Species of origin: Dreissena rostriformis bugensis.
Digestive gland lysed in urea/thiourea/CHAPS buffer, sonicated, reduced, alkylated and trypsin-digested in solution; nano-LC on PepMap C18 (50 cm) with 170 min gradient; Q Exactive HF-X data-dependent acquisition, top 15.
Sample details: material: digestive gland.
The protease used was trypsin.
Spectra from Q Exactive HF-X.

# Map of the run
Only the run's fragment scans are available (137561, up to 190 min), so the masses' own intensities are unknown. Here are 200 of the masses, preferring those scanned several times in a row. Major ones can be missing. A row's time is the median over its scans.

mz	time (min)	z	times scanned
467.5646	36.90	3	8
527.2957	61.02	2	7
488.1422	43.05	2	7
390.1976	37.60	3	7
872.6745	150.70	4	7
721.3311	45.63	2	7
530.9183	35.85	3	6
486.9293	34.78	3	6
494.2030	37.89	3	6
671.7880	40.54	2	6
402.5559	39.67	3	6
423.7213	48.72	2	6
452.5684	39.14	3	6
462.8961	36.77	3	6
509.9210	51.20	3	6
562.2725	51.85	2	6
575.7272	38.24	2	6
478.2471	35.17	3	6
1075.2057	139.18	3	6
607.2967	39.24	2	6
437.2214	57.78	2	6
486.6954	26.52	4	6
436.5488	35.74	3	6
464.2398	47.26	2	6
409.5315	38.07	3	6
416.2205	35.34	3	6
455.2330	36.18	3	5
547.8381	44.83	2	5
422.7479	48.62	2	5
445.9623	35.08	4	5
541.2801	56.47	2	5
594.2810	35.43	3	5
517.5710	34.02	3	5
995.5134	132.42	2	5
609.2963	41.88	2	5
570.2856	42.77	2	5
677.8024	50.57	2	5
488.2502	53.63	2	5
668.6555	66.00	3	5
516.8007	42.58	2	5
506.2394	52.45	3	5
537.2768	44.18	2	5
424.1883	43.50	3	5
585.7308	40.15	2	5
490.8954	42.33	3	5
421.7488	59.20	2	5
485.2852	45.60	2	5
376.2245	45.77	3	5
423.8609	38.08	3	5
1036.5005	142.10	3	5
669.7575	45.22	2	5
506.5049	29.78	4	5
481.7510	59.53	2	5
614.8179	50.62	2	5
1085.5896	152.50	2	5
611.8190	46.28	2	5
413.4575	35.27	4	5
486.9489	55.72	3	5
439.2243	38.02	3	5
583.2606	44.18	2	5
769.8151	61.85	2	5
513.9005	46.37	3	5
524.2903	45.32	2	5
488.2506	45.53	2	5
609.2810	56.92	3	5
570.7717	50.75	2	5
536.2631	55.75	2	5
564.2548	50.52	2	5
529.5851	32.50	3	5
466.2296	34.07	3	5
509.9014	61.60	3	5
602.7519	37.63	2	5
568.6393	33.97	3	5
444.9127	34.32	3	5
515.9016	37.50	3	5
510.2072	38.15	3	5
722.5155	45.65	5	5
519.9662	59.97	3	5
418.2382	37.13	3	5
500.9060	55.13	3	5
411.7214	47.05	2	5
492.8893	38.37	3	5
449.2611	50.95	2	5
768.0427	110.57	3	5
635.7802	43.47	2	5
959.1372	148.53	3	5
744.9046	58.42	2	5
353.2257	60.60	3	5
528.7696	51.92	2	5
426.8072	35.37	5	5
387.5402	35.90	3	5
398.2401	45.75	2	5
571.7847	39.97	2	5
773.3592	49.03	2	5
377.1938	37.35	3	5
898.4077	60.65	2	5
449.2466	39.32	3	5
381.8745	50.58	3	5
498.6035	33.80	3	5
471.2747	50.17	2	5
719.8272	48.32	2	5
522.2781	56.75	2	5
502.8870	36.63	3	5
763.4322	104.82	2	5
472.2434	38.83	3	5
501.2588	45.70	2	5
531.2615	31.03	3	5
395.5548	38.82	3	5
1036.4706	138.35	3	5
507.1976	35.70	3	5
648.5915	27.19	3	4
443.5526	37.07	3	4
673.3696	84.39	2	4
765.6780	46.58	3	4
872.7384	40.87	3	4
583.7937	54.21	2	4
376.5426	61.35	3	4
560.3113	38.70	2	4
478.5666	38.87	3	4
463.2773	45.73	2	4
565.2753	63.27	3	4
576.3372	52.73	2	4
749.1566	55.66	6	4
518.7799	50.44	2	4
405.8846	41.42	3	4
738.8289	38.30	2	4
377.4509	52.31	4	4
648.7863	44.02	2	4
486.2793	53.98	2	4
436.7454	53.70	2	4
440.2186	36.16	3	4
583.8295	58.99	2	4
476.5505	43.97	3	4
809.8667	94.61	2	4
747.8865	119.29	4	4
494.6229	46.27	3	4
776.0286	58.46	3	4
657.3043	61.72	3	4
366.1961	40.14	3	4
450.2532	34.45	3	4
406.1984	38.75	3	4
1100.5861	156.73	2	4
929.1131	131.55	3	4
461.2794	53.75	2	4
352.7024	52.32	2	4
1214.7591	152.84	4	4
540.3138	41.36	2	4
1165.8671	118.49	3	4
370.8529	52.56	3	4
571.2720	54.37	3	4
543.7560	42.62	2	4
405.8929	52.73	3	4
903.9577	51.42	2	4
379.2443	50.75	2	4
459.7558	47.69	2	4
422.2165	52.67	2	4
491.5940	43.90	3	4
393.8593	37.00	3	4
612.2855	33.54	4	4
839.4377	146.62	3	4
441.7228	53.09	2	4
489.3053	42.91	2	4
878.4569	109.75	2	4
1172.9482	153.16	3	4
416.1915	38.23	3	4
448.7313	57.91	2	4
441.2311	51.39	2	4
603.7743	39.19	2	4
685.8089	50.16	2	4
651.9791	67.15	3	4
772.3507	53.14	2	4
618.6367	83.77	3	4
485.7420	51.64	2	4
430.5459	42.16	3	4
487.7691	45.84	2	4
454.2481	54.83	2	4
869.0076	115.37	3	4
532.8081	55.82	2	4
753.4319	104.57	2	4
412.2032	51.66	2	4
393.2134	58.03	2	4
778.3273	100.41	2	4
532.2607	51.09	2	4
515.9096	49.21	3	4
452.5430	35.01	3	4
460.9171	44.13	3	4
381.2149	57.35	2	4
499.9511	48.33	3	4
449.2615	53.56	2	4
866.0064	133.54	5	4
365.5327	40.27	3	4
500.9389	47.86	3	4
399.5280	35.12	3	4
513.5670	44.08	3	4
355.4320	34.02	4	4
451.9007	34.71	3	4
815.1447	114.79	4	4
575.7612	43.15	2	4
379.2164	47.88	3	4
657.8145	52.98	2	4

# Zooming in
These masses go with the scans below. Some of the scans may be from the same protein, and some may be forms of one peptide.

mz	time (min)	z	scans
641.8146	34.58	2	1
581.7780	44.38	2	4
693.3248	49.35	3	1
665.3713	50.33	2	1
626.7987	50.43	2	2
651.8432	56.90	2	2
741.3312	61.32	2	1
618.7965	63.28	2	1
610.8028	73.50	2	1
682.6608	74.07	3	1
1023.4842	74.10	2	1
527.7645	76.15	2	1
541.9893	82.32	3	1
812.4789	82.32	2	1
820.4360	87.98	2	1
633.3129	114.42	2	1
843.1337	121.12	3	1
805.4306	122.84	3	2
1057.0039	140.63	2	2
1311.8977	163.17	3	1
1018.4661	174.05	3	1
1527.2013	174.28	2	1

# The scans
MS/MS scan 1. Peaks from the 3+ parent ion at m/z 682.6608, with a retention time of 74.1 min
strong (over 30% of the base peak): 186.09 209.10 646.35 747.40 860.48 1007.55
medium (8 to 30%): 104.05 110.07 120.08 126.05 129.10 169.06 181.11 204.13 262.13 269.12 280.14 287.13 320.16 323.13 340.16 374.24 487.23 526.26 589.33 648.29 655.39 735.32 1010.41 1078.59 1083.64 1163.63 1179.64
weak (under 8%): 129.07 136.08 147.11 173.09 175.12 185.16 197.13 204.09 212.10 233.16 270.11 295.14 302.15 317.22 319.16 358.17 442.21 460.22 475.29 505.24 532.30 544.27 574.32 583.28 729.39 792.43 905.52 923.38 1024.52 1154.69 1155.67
Peptide matches:
1. GVIITHGNLMSGMSGQC(cam)QR - high
From: long-chain-fatty-acid--CoA ligase (DPMN_141813, A0A9D4GAP9, Dreissena polymorpha)
Annotation: 104.05 is imm(M); 110.07 is imm(H); 129.10 is a2+; 175.12 is y1+; 648.29 is y5+; 735.32 is y6+; 792.43 is b8+; 905.52 is b9+; 923.38 is y8+; 1010.41 is y9+
Likely also present: GQTAFITGGGTGLGK, charge 2, m/z 682.86; its peaks: 147.11 is y1+; 186.09 is b2+; 204.13 is y2+; 287.13 is b3+; 317.22 is y3+; 358.17 is b4+; 374.24 is y4+; 475.29 is y5+; 505.24 is b5+; 646.35 is y8+; 747.40 is y9+; 860.48 is y10+; 1007.55 is y11+; 1078.59 is y12+; 1179.64 is y13+

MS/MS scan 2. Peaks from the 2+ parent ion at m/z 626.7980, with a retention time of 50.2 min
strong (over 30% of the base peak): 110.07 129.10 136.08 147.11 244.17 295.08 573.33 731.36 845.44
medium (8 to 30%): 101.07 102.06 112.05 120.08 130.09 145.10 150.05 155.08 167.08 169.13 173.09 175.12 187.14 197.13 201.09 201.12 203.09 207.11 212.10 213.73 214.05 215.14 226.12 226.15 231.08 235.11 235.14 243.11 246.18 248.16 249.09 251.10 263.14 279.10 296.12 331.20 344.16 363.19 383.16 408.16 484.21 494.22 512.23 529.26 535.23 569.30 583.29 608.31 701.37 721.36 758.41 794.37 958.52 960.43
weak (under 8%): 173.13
Peptide matches:
1. M(ox)M(ox)LSGGAPLSEK - very high
From: long-chain-fatty-acid--CoA ligase (DPMN_141813, A0A9D4GAP9, Dreissena polymorpha)
Annotation: 102.06 is imm(E); 129.10 is y1-H2O+; 130.09 is y1-NH3+; 147.11 is y1+; 226.12 is int GAP; 231.08 is b2-CH4SO+; 295.08 is b2+; 344.16 is b3-CH4SO+; 363.19 is y3+; 408.16 is b3+; 573.33 is y5+; 701.37 is y7+; 758.41 is y8+; 845.44 is y9+; 958.52 is y10+

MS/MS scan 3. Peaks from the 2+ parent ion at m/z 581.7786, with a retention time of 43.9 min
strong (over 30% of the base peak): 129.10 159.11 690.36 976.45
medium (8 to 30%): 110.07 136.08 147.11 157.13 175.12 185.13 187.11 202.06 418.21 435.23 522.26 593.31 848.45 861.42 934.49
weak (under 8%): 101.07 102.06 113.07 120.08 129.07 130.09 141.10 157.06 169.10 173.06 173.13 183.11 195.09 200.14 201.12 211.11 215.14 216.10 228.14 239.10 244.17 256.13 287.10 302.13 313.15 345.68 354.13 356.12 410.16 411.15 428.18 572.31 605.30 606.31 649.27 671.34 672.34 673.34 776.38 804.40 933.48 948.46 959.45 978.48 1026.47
Peptide matches:
1. SVDGNPASP(ox)FR - moderate
From: long-chain-fatty-acid--CoA ligase (DPMN_141813, A0A9D4GAP9, Dreissena polymorpha), if the peptide is right
Annotation: 120.08 is imm(F); 159.11 is a2+; 169.10 is b2-H2O+; 173.06 is int DG; 175.12 is y1+; 187.11 is b2+; 256.13 is int PAS; 287.10 is int DGN; 302.13 is b3+; 345.68 is y6++; 418.21 is y3-NH3+; 435.23 is y3+; 522.26 is y4+; 593.31 is y5+; 672.34 is y6-H2O+; 673.34 is y6-NH3+; 690.36 is y6+; 804.40 is y7+; 861.42 is y8+; 976.45 is y9+

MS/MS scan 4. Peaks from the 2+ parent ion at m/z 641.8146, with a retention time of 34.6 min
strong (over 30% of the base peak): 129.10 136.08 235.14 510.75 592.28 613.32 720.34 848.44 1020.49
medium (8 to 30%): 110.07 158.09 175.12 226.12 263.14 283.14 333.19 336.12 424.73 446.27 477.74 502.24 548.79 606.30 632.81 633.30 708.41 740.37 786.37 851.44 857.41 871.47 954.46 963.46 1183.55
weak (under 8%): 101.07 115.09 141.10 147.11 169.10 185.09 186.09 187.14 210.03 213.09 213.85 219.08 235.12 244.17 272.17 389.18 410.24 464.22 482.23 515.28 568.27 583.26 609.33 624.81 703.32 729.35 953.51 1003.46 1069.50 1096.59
Peptide matches:
1. VYGDKNC(cam)LGTR - very high
From: long-chain-fatty-acid--CoA ligase (DPMN_141813, A0A9D4GAP9, Dreissena polymorpha)
Annotation: 136.08 is imm(Y); 158.09 is y1-NH3+; 175.12 is y1+; 235.14 is a2+; 263.14 is b2+; 333.19 is y3+; 336.12 is int YGD; 424.73 is y7++; 446.27 is y4+; 482.23 is y8++; 502.24 is y9-NH3++; 510.75 is y9++; 583.26 is y10-H2O++; 592.28 is y10++; 606.30 is y5+; 632.81 is parent-H2O++; 633.30 is parent-NH3++; 703.32 is y6-NH3+; 720.34 is y6+; 848.44 is y7+; 963.46 is y8+; 1003.46 is y9-NH3+; 1020.49 is y9+; 1183.55 is y10+

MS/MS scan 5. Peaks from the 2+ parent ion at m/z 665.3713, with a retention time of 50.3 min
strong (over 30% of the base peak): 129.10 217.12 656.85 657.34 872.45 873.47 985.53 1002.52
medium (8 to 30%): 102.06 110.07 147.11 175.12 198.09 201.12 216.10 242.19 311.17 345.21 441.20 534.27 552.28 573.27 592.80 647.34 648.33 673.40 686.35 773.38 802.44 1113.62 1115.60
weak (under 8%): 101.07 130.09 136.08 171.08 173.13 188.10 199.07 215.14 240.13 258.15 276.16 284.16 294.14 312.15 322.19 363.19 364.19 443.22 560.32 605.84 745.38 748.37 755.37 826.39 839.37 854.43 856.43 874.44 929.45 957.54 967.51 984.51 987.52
Peptide matches:
1. KGSQGDISVLKPT - very high
From: long-chain-fatty-acid--CoA ligase (DPMN_141813, A0A9D4GAP9, Dreissena polymorpha)
Annotation: 101.07 is imm(Q); 102.06 is y1-H2O+; 217.12 is y2+; 345.21 is y3+; 573.27 is b6+; 605.84 is b12++; 686.35 is b7+; 755.37 is b8-H2O+; 773.38 is b8+; 854.43 is b9-H2O+; 872.45 is b9+; 957.54 is a10+; 985.53 is b10+; 1113.62 is b11+

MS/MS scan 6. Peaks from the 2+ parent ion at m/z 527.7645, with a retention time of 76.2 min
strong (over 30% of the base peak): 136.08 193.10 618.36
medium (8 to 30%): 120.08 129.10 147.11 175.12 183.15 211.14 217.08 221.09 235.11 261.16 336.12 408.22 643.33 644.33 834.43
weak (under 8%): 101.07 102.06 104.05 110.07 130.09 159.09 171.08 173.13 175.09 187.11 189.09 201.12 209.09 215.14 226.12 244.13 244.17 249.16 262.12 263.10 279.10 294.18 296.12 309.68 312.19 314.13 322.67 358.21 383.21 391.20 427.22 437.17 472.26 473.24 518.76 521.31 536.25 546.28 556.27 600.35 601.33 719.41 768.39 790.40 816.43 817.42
Peptide matches:
1. GYDTPLFNK - very high
From: long-chain-fatty-acid--CoA ligase (DPMN_141813, A0A9D4GAP9, Dreissena polymorpha)
Annotation: 120.08 is imm(F); 129.10 is y1-H2O+; 130.09 is y1-NH3+; 136.08 is imm(Y); 147.11 is y1+; 183.15 is int PL-CO; 189.09 is int DT-CO; 193.10 is a2+; 211.14 is int PL; 217.08 is int DT; 221.09 is b2+; 244.13 is y2-NH3+; 261.16 is y2+; 262.12 is int FN; 279.10 is int YD; 296.12 is int DTP-H2O; 309.68 is y5++; 314.13 is int DTP; 336.12 is b3+; 391.20 is y3-NH3+; 408.22 is y3+; 427.22 is int DTPL; 437.17 is b4+; 472.26 is int PLFN; 518.76 is parent-H2O++; 521.31 is y4+; 601.33 is y5-NH3+; 618.36 is y5+; 719.41 is y6+; 816.43 is y7-H2O+; 817.42 is y7-NH3+; 834.43 is y7+

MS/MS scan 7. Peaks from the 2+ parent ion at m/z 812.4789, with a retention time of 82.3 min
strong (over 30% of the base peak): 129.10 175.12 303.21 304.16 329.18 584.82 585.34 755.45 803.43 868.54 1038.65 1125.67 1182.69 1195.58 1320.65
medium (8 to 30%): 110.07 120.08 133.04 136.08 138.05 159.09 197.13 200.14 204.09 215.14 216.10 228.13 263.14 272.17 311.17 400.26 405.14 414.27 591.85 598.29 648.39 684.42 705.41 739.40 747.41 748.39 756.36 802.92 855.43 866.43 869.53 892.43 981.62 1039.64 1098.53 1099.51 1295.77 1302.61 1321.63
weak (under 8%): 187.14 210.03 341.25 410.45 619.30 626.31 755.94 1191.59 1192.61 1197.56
Peptide matches:
1. LTNLGSGLLAVGQKPR - very high
From: long-chain-fatty-acid--CoA ligase (DPMN_141813, A0A9D4GAP9, Dreissena polymorpha)
Annotation: 175.12 is y1+; 187.14 is a2+; 197.13 is b2-H2O+; 200.14 is int NL-CO; 215.14 is b2+; 216.10 is int TN; 228.13 is int NL; 272.17 is y2+; 311.17 is b3-H2O+; 329.18 is b3+; 400.26 is y3+; 585.34 is y5+; 591.85 is y12++; 626.31 is b7-NH3+; 648.39 is y13++; 684.42 is y6+; 705.41 is y14++; 739.40 is b8-NH3+; 755.45 is y7+; 755.94 is y15++; 868.54 is y8+; 981.62 is y9+; 1038.65 is y10+; 1125.67 is y11+; 1182.69 is y12+; 1295.77 is y13+

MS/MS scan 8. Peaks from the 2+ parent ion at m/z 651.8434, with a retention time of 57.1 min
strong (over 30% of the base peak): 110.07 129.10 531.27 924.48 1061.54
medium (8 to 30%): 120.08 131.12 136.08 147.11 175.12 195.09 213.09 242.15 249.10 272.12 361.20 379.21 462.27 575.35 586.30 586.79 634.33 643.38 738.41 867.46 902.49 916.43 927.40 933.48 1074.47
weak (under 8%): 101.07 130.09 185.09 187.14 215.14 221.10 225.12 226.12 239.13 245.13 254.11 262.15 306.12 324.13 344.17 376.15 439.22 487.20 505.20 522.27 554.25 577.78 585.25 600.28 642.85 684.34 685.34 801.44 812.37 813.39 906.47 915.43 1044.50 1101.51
Peptide matches:
1. LQHGEYISLSR - very high
From: long-chain-fatty-acid--CoA ligase (DPMN_141813, A0A9D4GAP9, Dreissena polymorpha)
Annotation: 101.07 is imm(Q); 110.07 is imm(H); 136.08 is imm(Y); 175.12 is y1+; 195.09 is int HG; 225.12 is b2-NH3+; 242.15 is b2+; 245.13 is y2-NH3+; 262.15 is y2+; 306.12 is int HGE-H2O; 324.13 is int HGE; 361.20 is b3-H2O+; 379.21 is b3+; 462.27 is y4+; 487.20 is int HGEY; 522.27 is y9-H2O++; 531.27 is y9++; 575.35 is y5+; 586.30 is y10-H2O++; 586.79 is y10-NH3++; 738.41 is y6+; 867.46 is y7+; 906.47 is y8-H2O+; 924.48 is y8+; 1044.50 is y9-NH3+; 1061.54 is y9+

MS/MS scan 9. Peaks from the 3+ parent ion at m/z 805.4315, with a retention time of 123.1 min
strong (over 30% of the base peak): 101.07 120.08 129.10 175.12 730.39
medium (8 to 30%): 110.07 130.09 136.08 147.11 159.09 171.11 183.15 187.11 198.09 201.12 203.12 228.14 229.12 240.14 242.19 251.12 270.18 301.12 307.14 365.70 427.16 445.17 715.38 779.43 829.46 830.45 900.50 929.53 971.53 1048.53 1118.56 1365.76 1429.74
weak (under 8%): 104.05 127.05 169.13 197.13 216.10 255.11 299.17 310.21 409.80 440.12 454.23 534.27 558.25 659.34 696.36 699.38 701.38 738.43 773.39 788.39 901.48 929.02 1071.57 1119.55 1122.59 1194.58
Peptide matches:
1. GSQGDISVLKPTLM(ox)AAVPVIMDR - very high
From: long-chain-fatty-acid--CoA ligase (DPMN_141813, A0A9D4GAP9, Dreissena polymorpha)
Annotation: 101.07 is imm(Q); 104.05 is imm(M); 127.05 is b2-H2O+; 175.12 is y1+; 255.11 is b3-H2O+; 301.12 is int QGD; 310.21 is int PVI; 365.70 is y6++; 427.16 is b5-H2O+; 445.17 is b5+; 534.27 is y4+; 558.25 is b6+; 715.38 is y13++; 730.39 is y6+; 779.43 is y14++; 829.46 is y7+; 900.50 is y8+; 929.02 is y17++; 929.53 is y17++ 13C; 971.53 is y9+; 1118.56 is y10+; 1365.76 is y13-CH4SO+; 1429.74 is y13+

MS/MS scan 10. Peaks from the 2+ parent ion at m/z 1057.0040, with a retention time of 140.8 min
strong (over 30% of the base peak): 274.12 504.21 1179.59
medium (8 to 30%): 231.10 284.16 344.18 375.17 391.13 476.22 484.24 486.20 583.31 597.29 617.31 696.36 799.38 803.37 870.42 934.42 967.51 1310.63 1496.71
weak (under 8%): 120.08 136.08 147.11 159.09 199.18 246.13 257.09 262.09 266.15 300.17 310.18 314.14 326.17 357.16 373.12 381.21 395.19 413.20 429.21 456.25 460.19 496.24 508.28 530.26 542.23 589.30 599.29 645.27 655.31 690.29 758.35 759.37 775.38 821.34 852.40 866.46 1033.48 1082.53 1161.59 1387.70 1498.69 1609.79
Peptide matches:
1. LC(cam)TEIWMPDTGLVTDAYK - very high
From: long-chain-fatty-acid--CoA ligase (DPMN_141813, A0A9D4GAP9, Dreissena polymorpha)
Annotation: 136.08 is imm(Y); 147.11 is y1+; 159.09 is imm(W); 231.10 is int TE; 246.13 is a2+; 262.09 is int C(cam)T; 274.12 is b2+; 300.17 is int IW; 310.18 is y2+; 314.14 is int PDT; 326.17 is int TEI-H2O; 344.18 is int TEI; 357.16 is b3-H2O+; 373.12 is int C(cam)TE-H2O; 375.17 is b3+; 381.21 is y3+; 391.13 is int C(cam)TE; 429.21 is int EIW; 476.22 is a4+; 484.24 is int PDTGL; 486.20 is b4-H2O+; 496.24 is y4+; 504.21 is b4+; 530.26 is int TEIW; 583.31 is int PDTGLV; 597.29 is y5+; 599.29 is b5-H2O+; 696.36 is y6+; 775.38 is a6+; 803.37 is b6+; 866.46 is y8+; 934.42 is b7+; 967.51 is y9+; 1082.53 is y10+; 1179.59 is y11+; 1310.63 is y12+; 1496.71 is y13+; 1609.79 is y14+

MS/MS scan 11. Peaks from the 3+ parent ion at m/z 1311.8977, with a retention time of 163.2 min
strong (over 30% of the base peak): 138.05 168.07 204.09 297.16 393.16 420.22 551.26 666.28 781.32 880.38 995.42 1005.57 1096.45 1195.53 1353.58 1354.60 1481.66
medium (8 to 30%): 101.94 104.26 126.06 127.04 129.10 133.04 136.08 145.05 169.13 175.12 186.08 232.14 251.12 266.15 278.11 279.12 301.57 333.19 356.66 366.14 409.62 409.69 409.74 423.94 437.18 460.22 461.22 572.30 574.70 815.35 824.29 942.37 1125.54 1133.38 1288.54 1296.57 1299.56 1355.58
Peptide matches:
1. FMNIC(cam)FC(cam)C(cam)PVLQGYGLTETC(cam)GAGTVTDVDDMSTGR with an M+1 precursor - high
From: long-chain-fatty-acid--CoA ligase (DPMN_141813, A0A9D4GAP9, Dreissena polymorpha)
Annotation: 133.04 is imm(C(cam)); 136.08 is imm(Y); 175.12 is y1+; 232.14 is y2+; 251.12 is a2+; 278.11 is int GYG; 279.12 is b2+; 333.19 is y3+; 393.16 is b3+; 420.22 is y4+; 551.26 is y5+; 666.28 is b5+; 781.32 is y7+; 880.38 is y8+; 995.42 is y9+; 1096.45 is y10+; 1195.53 is y11+; 1296.57 is y12+; 1353.58 is y13+; 1481.66 is y15+

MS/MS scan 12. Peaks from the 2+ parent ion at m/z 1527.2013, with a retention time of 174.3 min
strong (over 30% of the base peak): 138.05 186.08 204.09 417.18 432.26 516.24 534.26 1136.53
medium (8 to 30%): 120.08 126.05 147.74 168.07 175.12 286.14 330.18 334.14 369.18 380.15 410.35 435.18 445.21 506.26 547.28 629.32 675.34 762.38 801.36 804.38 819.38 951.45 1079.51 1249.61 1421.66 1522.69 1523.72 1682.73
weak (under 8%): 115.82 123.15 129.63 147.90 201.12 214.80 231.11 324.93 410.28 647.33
Peptide matches:
1. ADFTVIDGLQYFC(cam)TGDIGQFEQDGSLR with an M+1 precursor - high
From: long-chain-fatty-acid--CoA ligase (DPMN_141813, A0A9D4GAP9, Dreissena polymorpha)
Annotation: 120.08 is imm(F); 175.12 is y1+; 201.12 is int TV; 286.14 is int IDG; 334.14 is b3+; 417.18 is b4-H2O+; 432.26 is y4+; 435.18 is b4+; 506.26 is a5+; 516.24 is b5-H2O+; 534.26 is b5+; 547.28 is y5+; 629.32 is b6-H2O+; 647.33 is b6+; 675.34 is y6+; 762.38 is b7+; 801.36 is b8-H2O+; 804.38 is y7+; 819.38 is b8+; 951.45 is y8+; 1079.51 is y9+; 1136.53 is y10+; 1249.61 is y11+; 1421.66 is y13+; 1522.69 is y14+; 1682.73 is y15+

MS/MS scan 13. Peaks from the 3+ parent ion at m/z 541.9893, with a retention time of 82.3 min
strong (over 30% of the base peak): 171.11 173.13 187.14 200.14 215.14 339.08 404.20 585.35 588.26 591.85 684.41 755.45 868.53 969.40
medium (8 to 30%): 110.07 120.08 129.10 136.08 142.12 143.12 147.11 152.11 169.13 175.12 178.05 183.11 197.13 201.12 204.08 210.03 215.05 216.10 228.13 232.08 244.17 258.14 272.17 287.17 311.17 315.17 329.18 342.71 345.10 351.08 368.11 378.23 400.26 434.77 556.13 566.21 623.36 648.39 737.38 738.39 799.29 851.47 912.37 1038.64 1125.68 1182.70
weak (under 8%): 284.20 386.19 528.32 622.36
The same neutral mass as scan 7, in a different charge state and at about the same time. Recurring here: that scan's y6+, y7+, y8+, y10+, y11+, y12+, y12++ and y13++.
Peptide matches:
1. LTNLGSGLLAVGQKPR - very high
From: long-chain-fatty-acid--CoA ligase (DPMN_141813, A0A9D4GAP9, Dreissena polymorpha)
Annotation: 143.12 is int LG-CO; 171.11 is int LG; 175.12 is y1+; 187.14 is a2+; 197.13 is b2-H2O+; 200.14 is int NL-CO; 215.14 is b2+; 216.10 is int TN; 228.13 is int NL; 258.14 is int LGS; 272.17 is y2+; 284.20 is int GLL; 311.17 is b3-H2O+; 315.17 is int LGSG; 329.18 is b3+; 342.71 is y6++; 378.23 is y7++; 434.77 is y8++; 528.32 is y4+; 585.35 is y5+; 591.85 is y12++; 648.39 is y13++; 684.41 is y6+; 755.45 is y7+; 868.53 is y8+; 1038.64 is y10+; 1125.68 is y11+; 1182.70 is y12+

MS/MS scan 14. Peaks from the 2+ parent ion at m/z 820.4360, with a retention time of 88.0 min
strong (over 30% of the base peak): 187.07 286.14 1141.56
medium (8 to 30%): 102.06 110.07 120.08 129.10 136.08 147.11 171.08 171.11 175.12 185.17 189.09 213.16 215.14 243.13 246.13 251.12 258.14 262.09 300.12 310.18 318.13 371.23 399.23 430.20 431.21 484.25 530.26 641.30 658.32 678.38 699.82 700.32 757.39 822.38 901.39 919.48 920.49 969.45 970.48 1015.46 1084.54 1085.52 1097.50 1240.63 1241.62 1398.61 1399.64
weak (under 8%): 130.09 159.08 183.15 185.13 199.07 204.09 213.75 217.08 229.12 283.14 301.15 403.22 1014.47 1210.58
Peptide matches:
1. GEVLVGGGNVVQGYYK with an M+1 precursor - high
From: long-chain-fatty-acid--CoA ligase (DPMN_141813, A0A9D4GAP9, Dreissena polymorpha)
Annotation: 102.06 is imm(E); 129.10 is y1-H2O+; 130.09 is y1-NH3+; 136.08 is imm(Y); 147.11 is y1+; 159.08 is a2+; 185.17 is int VL-CO; 187.07 is b2+; 213.16 is int VL; 229.12 is int EV; 258.14 is a3+; 286.14 is b3+; 310.18 is y2+; 371.23 is a4+; 399.23 is b4+; 530.26 is y4+; 641.30 is y5-NH3+; 658.32 is y5+; 757.39 is y6+; 1084.54 is y10+; 1141.56 is y11+; 1240.63 is y12+

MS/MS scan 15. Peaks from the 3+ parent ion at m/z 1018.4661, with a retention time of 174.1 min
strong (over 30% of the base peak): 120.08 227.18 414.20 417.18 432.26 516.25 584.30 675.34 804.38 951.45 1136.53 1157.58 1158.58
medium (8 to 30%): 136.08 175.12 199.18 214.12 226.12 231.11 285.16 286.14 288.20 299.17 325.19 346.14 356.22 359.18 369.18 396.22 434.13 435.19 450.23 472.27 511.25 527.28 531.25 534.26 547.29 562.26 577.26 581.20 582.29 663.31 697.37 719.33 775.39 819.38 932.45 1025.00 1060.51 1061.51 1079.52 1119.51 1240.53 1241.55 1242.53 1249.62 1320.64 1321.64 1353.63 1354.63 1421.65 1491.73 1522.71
Peptide matches:
1. ADFTVIDGLQ(deam)YFC(cam)TGDIGQFEQDGSLR - high
From: long-chain-fatty-acid--CoA ligase (DPMN_141813, A0A9D4GAP9, Dreissena polymorpha)
Annotation: 120.08 is imm(F); 136.08 is imm(Y); 175.12 is y1+; 286.14 is int IDG; 288.20 is y2+; 299.17 is int IGQ; 414.20 is int DIGQ; 417.18 is b4-H2O+; 432.26 is y4+; 434.13 is int C(cam)TGD; 435.19 is b4+; 516.25 is b5-H2O+; 531.25 is y9-H2O++; 534.26 is b5+; 675.34 is y6+; 804.38 is y7+; 819.38 is b8+; 951.45 is y8+; 1061.51 is b10+; 1079.52 is y9+; 1119.51 is y10-NH3+; 1136.53 is y10+; 1249.62 is y11+; 1353.63 is b12-H2O+; 1354.63 is b12-NH3+; 1421.65 is y13+; 1522.71 is y14+

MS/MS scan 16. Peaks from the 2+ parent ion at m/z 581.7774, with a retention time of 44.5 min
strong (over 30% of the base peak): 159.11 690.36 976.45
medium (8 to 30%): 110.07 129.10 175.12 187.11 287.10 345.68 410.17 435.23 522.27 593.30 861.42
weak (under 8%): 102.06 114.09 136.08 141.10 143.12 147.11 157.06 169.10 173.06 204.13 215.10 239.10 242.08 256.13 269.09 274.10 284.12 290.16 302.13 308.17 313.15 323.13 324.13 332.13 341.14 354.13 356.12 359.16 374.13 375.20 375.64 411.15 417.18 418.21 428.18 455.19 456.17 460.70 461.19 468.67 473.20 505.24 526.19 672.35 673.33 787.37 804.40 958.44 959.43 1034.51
Peptide matches:
1. SVDGNPASP(ox)FR - moderate
From: long-chain-fatty-acid--CoA ligase (DPMN_141813, A0A9D4GAP9, Dreissena polymorpha), if the peptide is right
Annotation: 159.11 is a2+; 169.10 is b2-H2O+; 173.06 is int DG; 175.12 is y1+; 187.11 is b2+; 215.10 is int VD; 256.13 is int PAS; 284.12 is b3-H2O+; 287.10 is int DGN; 302.13 is b3+; 341.14 is b4-H2O+; 345.68 is y6++; 359.16 is b4+; 418.21 is y3-NH3+; 435.23 is y3+; 455.19 is b5-H2O+; 456.17 is b5-NH3+; 473.20 is b5+; 505.24 is y4-NH3+; 522.27 is y4+; 593.30 is y5+; 672.35 is y6-H2O+; 673.33 is y6-NH3+; 690.36 is y6+; 787.37 is y7-NH3+; 804.40 is y7+; 861.42 is y8+; 958.44 is y9-H2O+; 976.45 is y9+

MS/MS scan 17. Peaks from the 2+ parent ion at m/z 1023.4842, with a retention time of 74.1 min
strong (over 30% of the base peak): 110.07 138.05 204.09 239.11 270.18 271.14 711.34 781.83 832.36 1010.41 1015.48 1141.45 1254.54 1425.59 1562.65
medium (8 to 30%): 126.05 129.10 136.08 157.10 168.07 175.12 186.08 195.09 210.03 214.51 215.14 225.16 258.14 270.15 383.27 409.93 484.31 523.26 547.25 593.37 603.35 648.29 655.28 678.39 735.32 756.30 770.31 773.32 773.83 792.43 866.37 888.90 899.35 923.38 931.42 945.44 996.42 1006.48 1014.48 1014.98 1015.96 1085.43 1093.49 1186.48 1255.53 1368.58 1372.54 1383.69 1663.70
The same neutral mass as scan 1, in a different charge state and at about the same time. The peaks in common include that scan's b8+, y1+, y5+, y6+, y8+ and y9+.
Peptide matches:
1. GVIITHGNLMSGMSGQC(cam)QR - very high
From: long-chain-fatty-acid--CoA ligase (DPMN_141813, A0A9D4GAP9, Dreissena polymorpha)
Annotation: 110.07 is imm(H); 129.10 is a2+; 157.10 is b2+; 175.12 is y1+; 195.09 is int HG; 215.14 is int IT; 239.11 is int TH; 270.18 is b3+; 383.27 is b4+; 484.31 is b5+; 603.35 is b6-H2O+; 648.29 is y5+; 678.39 is b7+; 735.32 is y6+; 773.32 is y14-NH3++; 781.83 is y14++; 792.43 is b8+; 832.36 is y15++; 866.37 is y7+; 888.90 is y16++; 923.38 is y8+; 945.44 is y17++; 1010.41 is y9+; 1014.48 is parent-H2O++; 1014.98 is parent-NH3++; 1015.48 is parent-NH3++ 13C; 1141.45 is y10+; 1254.54 is y11+; 1368.58 is y12+; 1425.59 is y13+; 1562.65 is y14+; 1663.70 is y15+

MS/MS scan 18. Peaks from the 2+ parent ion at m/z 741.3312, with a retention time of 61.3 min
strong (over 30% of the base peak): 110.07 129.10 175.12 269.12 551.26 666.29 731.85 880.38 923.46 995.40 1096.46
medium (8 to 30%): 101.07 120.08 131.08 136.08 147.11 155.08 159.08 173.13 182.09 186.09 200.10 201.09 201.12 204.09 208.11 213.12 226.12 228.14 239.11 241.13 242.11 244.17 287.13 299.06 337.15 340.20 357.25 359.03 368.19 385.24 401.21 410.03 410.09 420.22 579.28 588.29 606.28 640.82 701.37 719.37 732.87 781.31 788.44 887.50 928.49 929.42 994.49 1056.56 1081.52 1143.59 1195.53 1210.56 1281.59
Peptide matches:
1. GAGTVTDVDDMSTGR - very high
From: long-chain-fatty-acid--CoA ligase (DPMN_141813, A0A9D4GAP9, Dreissena polymorpha)
Annotation: 101.07 is a2+; 175.12 is y1+; 186.09 is b3+; 269.12 is b4-H2O+; 287.13 is b4+; 368.19 is b5-H2O+; 420.22 is y4+; 551.26 is y5+; 666.29 is y6+; 781.31 is y7+; 880.38 is y8+; 995.40 is y9+; 1096.46 is y10+; 1195.53 is y11+

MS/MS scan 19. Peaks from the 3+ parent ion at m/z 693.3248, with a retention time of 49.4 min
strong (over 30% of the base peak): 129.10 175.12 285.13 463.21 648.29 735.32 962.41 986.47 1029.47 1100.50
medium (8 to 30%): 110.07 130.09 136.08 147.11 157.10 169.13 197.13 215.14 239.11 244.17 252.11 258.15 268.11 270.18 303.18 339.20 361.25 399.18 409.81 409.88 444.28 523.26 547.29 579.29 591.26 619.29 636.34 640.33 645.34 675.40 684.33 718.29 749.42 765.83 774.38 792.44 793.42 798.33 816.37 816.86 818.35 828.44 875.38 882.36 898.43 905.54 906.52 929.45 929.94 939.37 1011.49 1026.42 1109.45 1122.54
Against scan 1, this peptide measures about 31.99 Da heavier. Recurring here: that scan's b8+, y1+, y5+ and y6+.
Peptide matches:
1. GVIITHGNLM(ox)SGM(ox)SGQC(cam)QR - very high
From: long-chain-fatty-acid--CoA ligase (DPMN_141813, A0A9D4GAP9, Dreissena polymorpha)
Annotation: 110.07 is imm(H); 129.10 is a2+; 157.10 is b2+; 175.12 is y1+; 197.13 is int IT-H2O; 215.14 is int IT; 239.11 is int TH; 270.18 is b3+; 303.18 is y2+; 463.21 is y3+; 591.26 is y4+; 648.29 is y5+; 718.29 is y6-NH3+; 735.32 is y6+; 792.44 is b8+; 818.35 is y7-CH4SO+; 875.38 is y8-CH4SO+; 882.36 is y7+; 939.37 is y8+; 962.41 is y9-CH4SO+; 1109.45 is y10-CH4SO+
Likely also present: FHNPEDYGHLR, charge 2, m/z 692.82; its peaks: 285.13 is b2+; 399.18 is b3+; 645.34 is y5+; 986.47 is y8+; 1100.50 is y9+

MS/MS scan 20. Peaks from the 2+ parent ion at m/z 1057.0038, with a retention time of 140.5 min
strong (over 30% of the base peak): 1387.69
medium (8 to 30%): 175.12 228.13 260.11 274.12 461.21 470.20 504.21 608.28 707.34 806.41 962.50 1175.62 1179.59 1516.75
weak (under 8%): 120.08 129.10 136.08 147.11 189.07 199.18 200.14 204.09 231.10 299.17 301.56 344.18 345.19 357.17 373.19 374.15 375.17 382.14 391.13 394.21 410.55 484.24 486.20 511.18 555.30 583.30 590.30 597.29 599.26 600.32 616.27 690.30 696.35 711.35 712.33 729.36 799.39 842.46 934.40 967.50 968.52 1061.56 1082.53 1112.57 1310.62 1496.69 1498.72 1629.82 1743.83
The same precursor as scan 10 and at about the same time. Shared peaks include that scan's y1+, y5+, y6+, y9+, y10+, y11+, y12+ and y13+.
Peptide matches:
1. LC(cam)TEIWMPDTGLVTDAYK - very high
From: long-chain-fatty-acid--CoA ligase (DPMN_141813, A0A9D4GAP9, Dreissena polymorpha)
Annotation: 129.10 is y1-H2O+; 136.08 is imm(Y); 147.11 is y1+; 274.12 is b2+; 344.18 is int TEI; 375.17 is b3+; 391.13 is int C(cam)TE; 486.20 is b4-H2O+; 504.21 is b4+; 590.30 is y11++; 597.29 is y5+; 696.35 is y6+; 934.40 is b7+; 967.50 is y9+; 1082.53 is y10+; 1179.59 is y11+; 1310.62 is y12+; 1496.69 is y13+; 1498.72 is b13-H2O+; 1516.75 is b13+

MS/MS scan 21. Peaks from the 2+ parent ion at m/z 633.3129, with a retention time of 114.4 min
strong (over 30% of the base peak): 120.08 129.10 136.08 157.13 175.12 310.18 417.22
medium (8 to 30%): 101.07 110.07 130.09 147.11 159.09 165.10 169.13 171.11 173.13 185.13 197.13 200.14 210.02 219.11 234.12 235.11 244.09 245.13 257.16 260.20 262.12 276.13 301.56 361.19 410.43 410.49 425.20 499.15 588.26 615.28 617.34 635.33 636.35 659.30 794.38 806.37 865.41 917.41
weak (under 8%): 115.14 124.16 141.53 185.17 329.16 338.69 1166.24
Peptide matches:
1. ALFQFAYDYK - very high
From: long-chain-fatty-acid--CoA ligase (DPMN_141813, A0A9D4GAP9, Dreissena polymorpha)
Annotation: 101.07 is imm(Q); 120.08 is imm(F); 129.10 is y1-H2O+; 130.09 is y1-NH3+; 136.08 is imm(Y); 147.11 is y1+; 157.13 is a2+; 185.13 is b2+; 310.18 is y2+; 425.20 is y3+; 588.26 is y4+; 659.30 is y5+; 806.37 is y6+; 917.41 is y7-NH3+

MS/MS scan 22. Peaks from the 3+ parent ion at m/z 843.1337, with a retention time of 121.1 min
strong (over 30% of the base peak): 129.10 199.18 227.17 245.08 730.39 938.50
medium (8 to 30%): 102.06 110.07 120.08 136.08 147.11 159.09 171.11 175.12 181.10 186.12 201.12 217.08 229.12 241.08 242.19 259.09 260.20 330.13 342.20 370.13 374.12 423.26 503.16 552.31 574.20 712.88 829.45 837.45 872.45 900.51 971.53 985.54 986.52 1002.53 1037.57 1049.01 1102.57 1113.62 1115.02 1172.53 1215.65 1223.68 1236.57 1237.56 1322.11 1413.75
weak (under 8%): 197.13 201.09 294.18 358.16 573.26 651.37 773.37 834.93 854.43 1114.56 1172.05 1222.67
Peptide matches:
1. KGSQGDISVLKPTLMAAVPVIMDR with an M+1 precursor - very high
From: long-chain-fatty-acid--CoA ligase (DPMN_141813, A0A9D4GAP9, Dreissena polymorpha)
Annotation: 175.12 is y1+; 186.12 is b2+; 573.26 is b6+; 730.39 is y6+; 773.37 is b8+; 829.45 is y7+; 854.43 is b9-H2O+; 872.45 is b9+; 900.51 is y8+; 971.53 is y9+; 985.54 is b10+; 1102.57 is y10+; 1113.62 is b11+; 1215.65 is y11+; 1413.75 is y13+

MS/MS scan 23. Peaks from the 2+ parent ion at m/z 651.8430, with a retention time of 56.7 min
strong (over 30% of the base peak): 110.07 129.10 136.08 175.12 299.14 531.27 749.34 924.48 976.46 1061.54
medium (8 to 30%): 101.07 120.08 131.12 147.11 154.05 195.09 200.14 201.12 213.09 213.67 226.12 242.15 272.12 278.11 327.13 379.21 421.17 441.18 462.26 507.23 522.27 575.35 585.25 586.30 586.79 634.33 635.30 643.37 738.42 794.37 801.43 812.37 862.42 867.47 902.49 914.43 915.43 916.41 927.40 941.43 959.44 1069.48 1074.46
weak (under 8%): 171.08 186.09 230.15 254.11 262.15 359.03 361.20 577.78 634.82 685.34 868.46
Same precursor as scan 8 and at about the same time. Recurring here: scan 8's y2+, y4+, y5+, y6+, y7+, y8+, y9+ and y9++.
Peptide matches:
1. LQHGEYISLSR - very high
From: long-chain-fatty-acid--CoA ligase (DPMN_141813, A0A9D4GAP9, Dreissena polymorpha)
Annotation: 101.07 is imm(Q); 110.07 is imm(H); 136.08 is imm(Y); 175.12 is y1+; 195.09 is int HG; 201.12 is int IS; 242.15 is b2+; 262.15 is y2+; 361.20 is b3-H2O+; 379.21 is b3+; 462.26 is y4+; 522.27 is y9-H2O++; 531.27 is y9++; 575.35 is y5+; 586.30 is y10-H2O++; 586.79 is y10-NH3++; 738.42 is y6+; 867.47 is y7+; 924.48 is y8+; 1061.54 is y9+

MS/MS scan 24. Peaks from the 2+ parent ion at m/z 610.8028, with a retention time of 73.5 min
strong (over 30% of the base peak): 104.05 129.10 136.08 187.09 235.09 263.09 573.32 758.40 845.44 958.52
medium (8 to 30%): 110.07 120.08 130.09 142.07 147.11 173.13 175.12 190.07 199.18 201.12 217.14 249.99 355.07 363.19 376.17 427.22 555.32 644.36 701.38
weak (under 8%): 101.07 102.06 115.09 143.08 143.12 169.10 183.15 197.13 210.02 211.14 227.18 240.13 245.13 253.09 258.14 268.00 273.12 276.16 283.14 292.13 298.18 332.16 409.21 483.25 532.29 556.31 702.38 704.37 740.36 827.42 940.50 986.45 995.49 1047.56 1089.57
Compared with scan 2, this peptide measures about 31.99 Da lighter. Recurring here: that scan's y1+, y3+, y5+, y7+, y8+, y9+ and y10+. Moved by the same mass: that scan's b2+ to 263.09, b3+ to 376.17.
Peptide matches:
1. MMLSGGAPLSEK - very high
From: long-chain-fatty-acid--CoA ligase (DPMN_141813, A0A9D4GAP9, Dreissena polymorpha)
Annotation: 102.06 is imm(E); 104.05 is imm(M); 129.10 is y1-H2O+; 130.09 is y1-NH3+; 147.11 is y1+; 169.10 is int AP; 173.13 is int LS-CO; 183.15 is int PL-CO; 201.12 is int LS; 211.14 is int PL; 217.14 is int ML-CO; 235.09 is a2+; 245.13 is int ML; 258.14 is y2-H2O+; 263.09 is b2+; 273.12 is int SGGA; 276.16 is y2+; 283.14 is int GGAP; 298.18 is int PLS; 332.16 is int MLS; 363.19 is y3+; 376.17 is b3+; 427.22 is int PLSE; 555.32 is y5-H2O+; 573.32 is y5+; 644.36 is y6+; 701.38 is y7+; 758.40 is y8+; 845.44 is y9+; 940.50 is y10-H2O+; 958.52 is y10+; 1089.57 is y11+

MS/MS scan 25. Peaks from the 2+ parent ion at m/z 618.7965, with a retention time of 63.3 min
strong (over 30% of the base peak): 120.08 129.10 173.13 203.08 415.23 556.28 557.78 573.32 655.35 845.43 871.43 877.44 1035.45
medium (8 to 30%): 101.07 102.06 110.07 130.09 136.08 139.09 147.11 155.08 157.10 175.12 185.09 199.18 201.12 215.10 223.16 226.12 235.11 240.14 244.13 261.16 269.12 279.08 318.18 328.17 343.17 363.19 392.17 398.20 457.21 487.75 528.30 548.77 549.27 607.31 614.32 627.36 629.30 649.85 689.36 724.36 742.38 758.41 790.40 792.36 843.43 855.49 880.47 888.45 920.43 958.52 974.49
Relative to scan 2, this peptide measures about 16.00 Da lighter. Recurring here: that scan's y1+, y3+, y5+, y8+, y9+ and y10+. Moved by the same mass: scan 2's b2+ to 279.08, b3+ to 392.17.
Peptide matches:
1. M(ox)MLSGGAPLSEK - low
2. MM(ox)LSGGAPLSEK - very low
Too few site-determining ions to place the modification firmly.
From: long-chain-fatty-acid--CoA ligase (DPMN_141813, A0A9D4GAP9, Dreissena polymorpha)
Annotation for the first candidate: 102.06 is imm(E); 129.10 is y1-H2O+; 130.09 is y1-NH3+; 147.11 is y1+; 279.08 is b2+; 363.19 is y3+; 392.17 is b3+; 573.32 is y5+; 758.41 is y8+; 845.43 is y9+; 958.52 is y10+

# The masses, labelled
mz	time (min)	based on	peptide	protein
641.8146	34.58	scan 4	VYGDKNC(cam)LGTR	long-chain-fatty-acid--CoA ligase (A0A9D4GAP9)
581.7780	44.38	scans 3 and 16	SVDGNPASP(ox)FR (uncertain)	long-chain-fatty-acid--CoA ligase (A0A9D4GAP9), if the peptide is right
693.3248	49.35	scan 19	GVIITHGNLM(ox)SGM(ox)SGQC(cam)QR	long-chain-fatty-acid--CoA ligase (A0A9D4GAP9)
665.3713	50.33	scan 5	KGSQGDISVLKPT	long-chain-fatty-acid--CoA ligase (A0A9D4GAP9)
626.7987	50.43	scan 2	M(ox)M(ox)LSGGAPLSEK	long-chain-fatty-acid--CoA ligase (A0A9D4GAP9)
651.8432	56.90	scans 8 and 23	LQHGEYISLSR	long-chain-fatty-acid--CoA ligase (A0A9D4GAP9)
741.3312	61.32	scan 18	GAGTVTDVDDMSTGR	long-chain-fatty-acid--CoA ligase (A0A9D4GAP9)
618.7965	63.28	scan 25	M(ox)MLSGGAPLSEK (site uncertain)	long-chain-fatty-acid--CoA ligase (A0A9D4GAP9)
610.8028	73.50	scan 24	MMLSGGAPLSEK	long-chain-fatty-acid--CoA ligase (A0A9D4GAP9)
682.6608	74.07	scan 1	GVIITHGNLMSGMSGQC(cam)QR	long-chain-fatty-acid--CoA ligase (A0A9D4GAP9)
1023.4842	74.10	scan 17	GVIITHGNLMSGMSGQC(cam)QR	long-chain-fatty-acid--CoA ligase (A0A9D4GAP9)
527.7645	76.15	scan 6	GYDTPLFNK	long-chain-fatty-acid--CoA ligase (A0A9D4GAP9)
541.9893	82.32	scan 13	LTNLGSGLLAVGQKPR	long-chain-fatty-acid--CoA ligase (A0A9D4GAP9)
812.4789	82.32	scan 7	LTNLGSGLLAVGQKPR	long-chain-fatty-acid--CoA ligase (A0A9D4GAP9)
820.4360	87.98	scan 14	GEVLVGGGNVVQGYYK with an M+1 precursor	long-chain-fatty-acid--CoA ligase (A0A9D4GAP9)
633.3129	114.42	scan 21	ALFQFAYDYK	long-chain-fatty-acid--CoA ligase (A0A9D4GAP9)
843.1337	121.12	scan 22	KGSQGDISVLKPTLMAAVPVIMDR with an M+1 precursor	long-chain-fatty-acid--CoA ligase (A0A9D4GAP9)
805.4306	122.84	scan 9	GSQGDISVLKPTLM(ox)AAVPVIMDR	long-chain-fatty-acid--CoA ligase (A0A9D4GAP9)
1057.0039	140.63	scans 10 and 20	LC(cam)TEIWMPDTGLVTDAYK	long-chain-fatty-acid--CoA ligase (A0A9D4GAP9)
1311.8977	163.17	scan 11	FMNIC(cam)FC(cam)C(cam)PVLQGYGLTETC(cam)GAGTVTDVDDMSTGR with an M+1 precursor	long-chain-fatty-acid--CoA ligase (A0A9D4GAP9)
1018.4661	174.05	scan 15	ADFTVIDGLQ(deam)YFC(cam)TGDIGQFEQDGSLR	long-chain-fatty-acid--CoA ligase (A0A9D4GAP9)
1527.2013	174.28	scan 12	ADFTVIDGLQYFC(cam)TGDIGQFEQDGSLR with an M+1 precursor	long-chain-fatty-acid--CoA ligase (A0A9D4GAP9)

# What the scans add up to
- Scans 1, 2, 4, 5, 6, 7, 8, 9, 10, 11, 12, 13, 14, 15, 17, 18, 19, 20, 21, 22, 23, 24 and 25: 15 peptides of long-chain-fatty-acid--CoA ligase (DPMN_141813, A0A9D4GAP9, Dreissena polymorpha). These scans cover residues 87-97, 133-148, 287-305, 357-380, 398-407, 414-422, 438-449, 453-487, 517-532, 539-565, 576-586 and 673-690 of its 711 residues. Scans 3 and 16 may belong here too.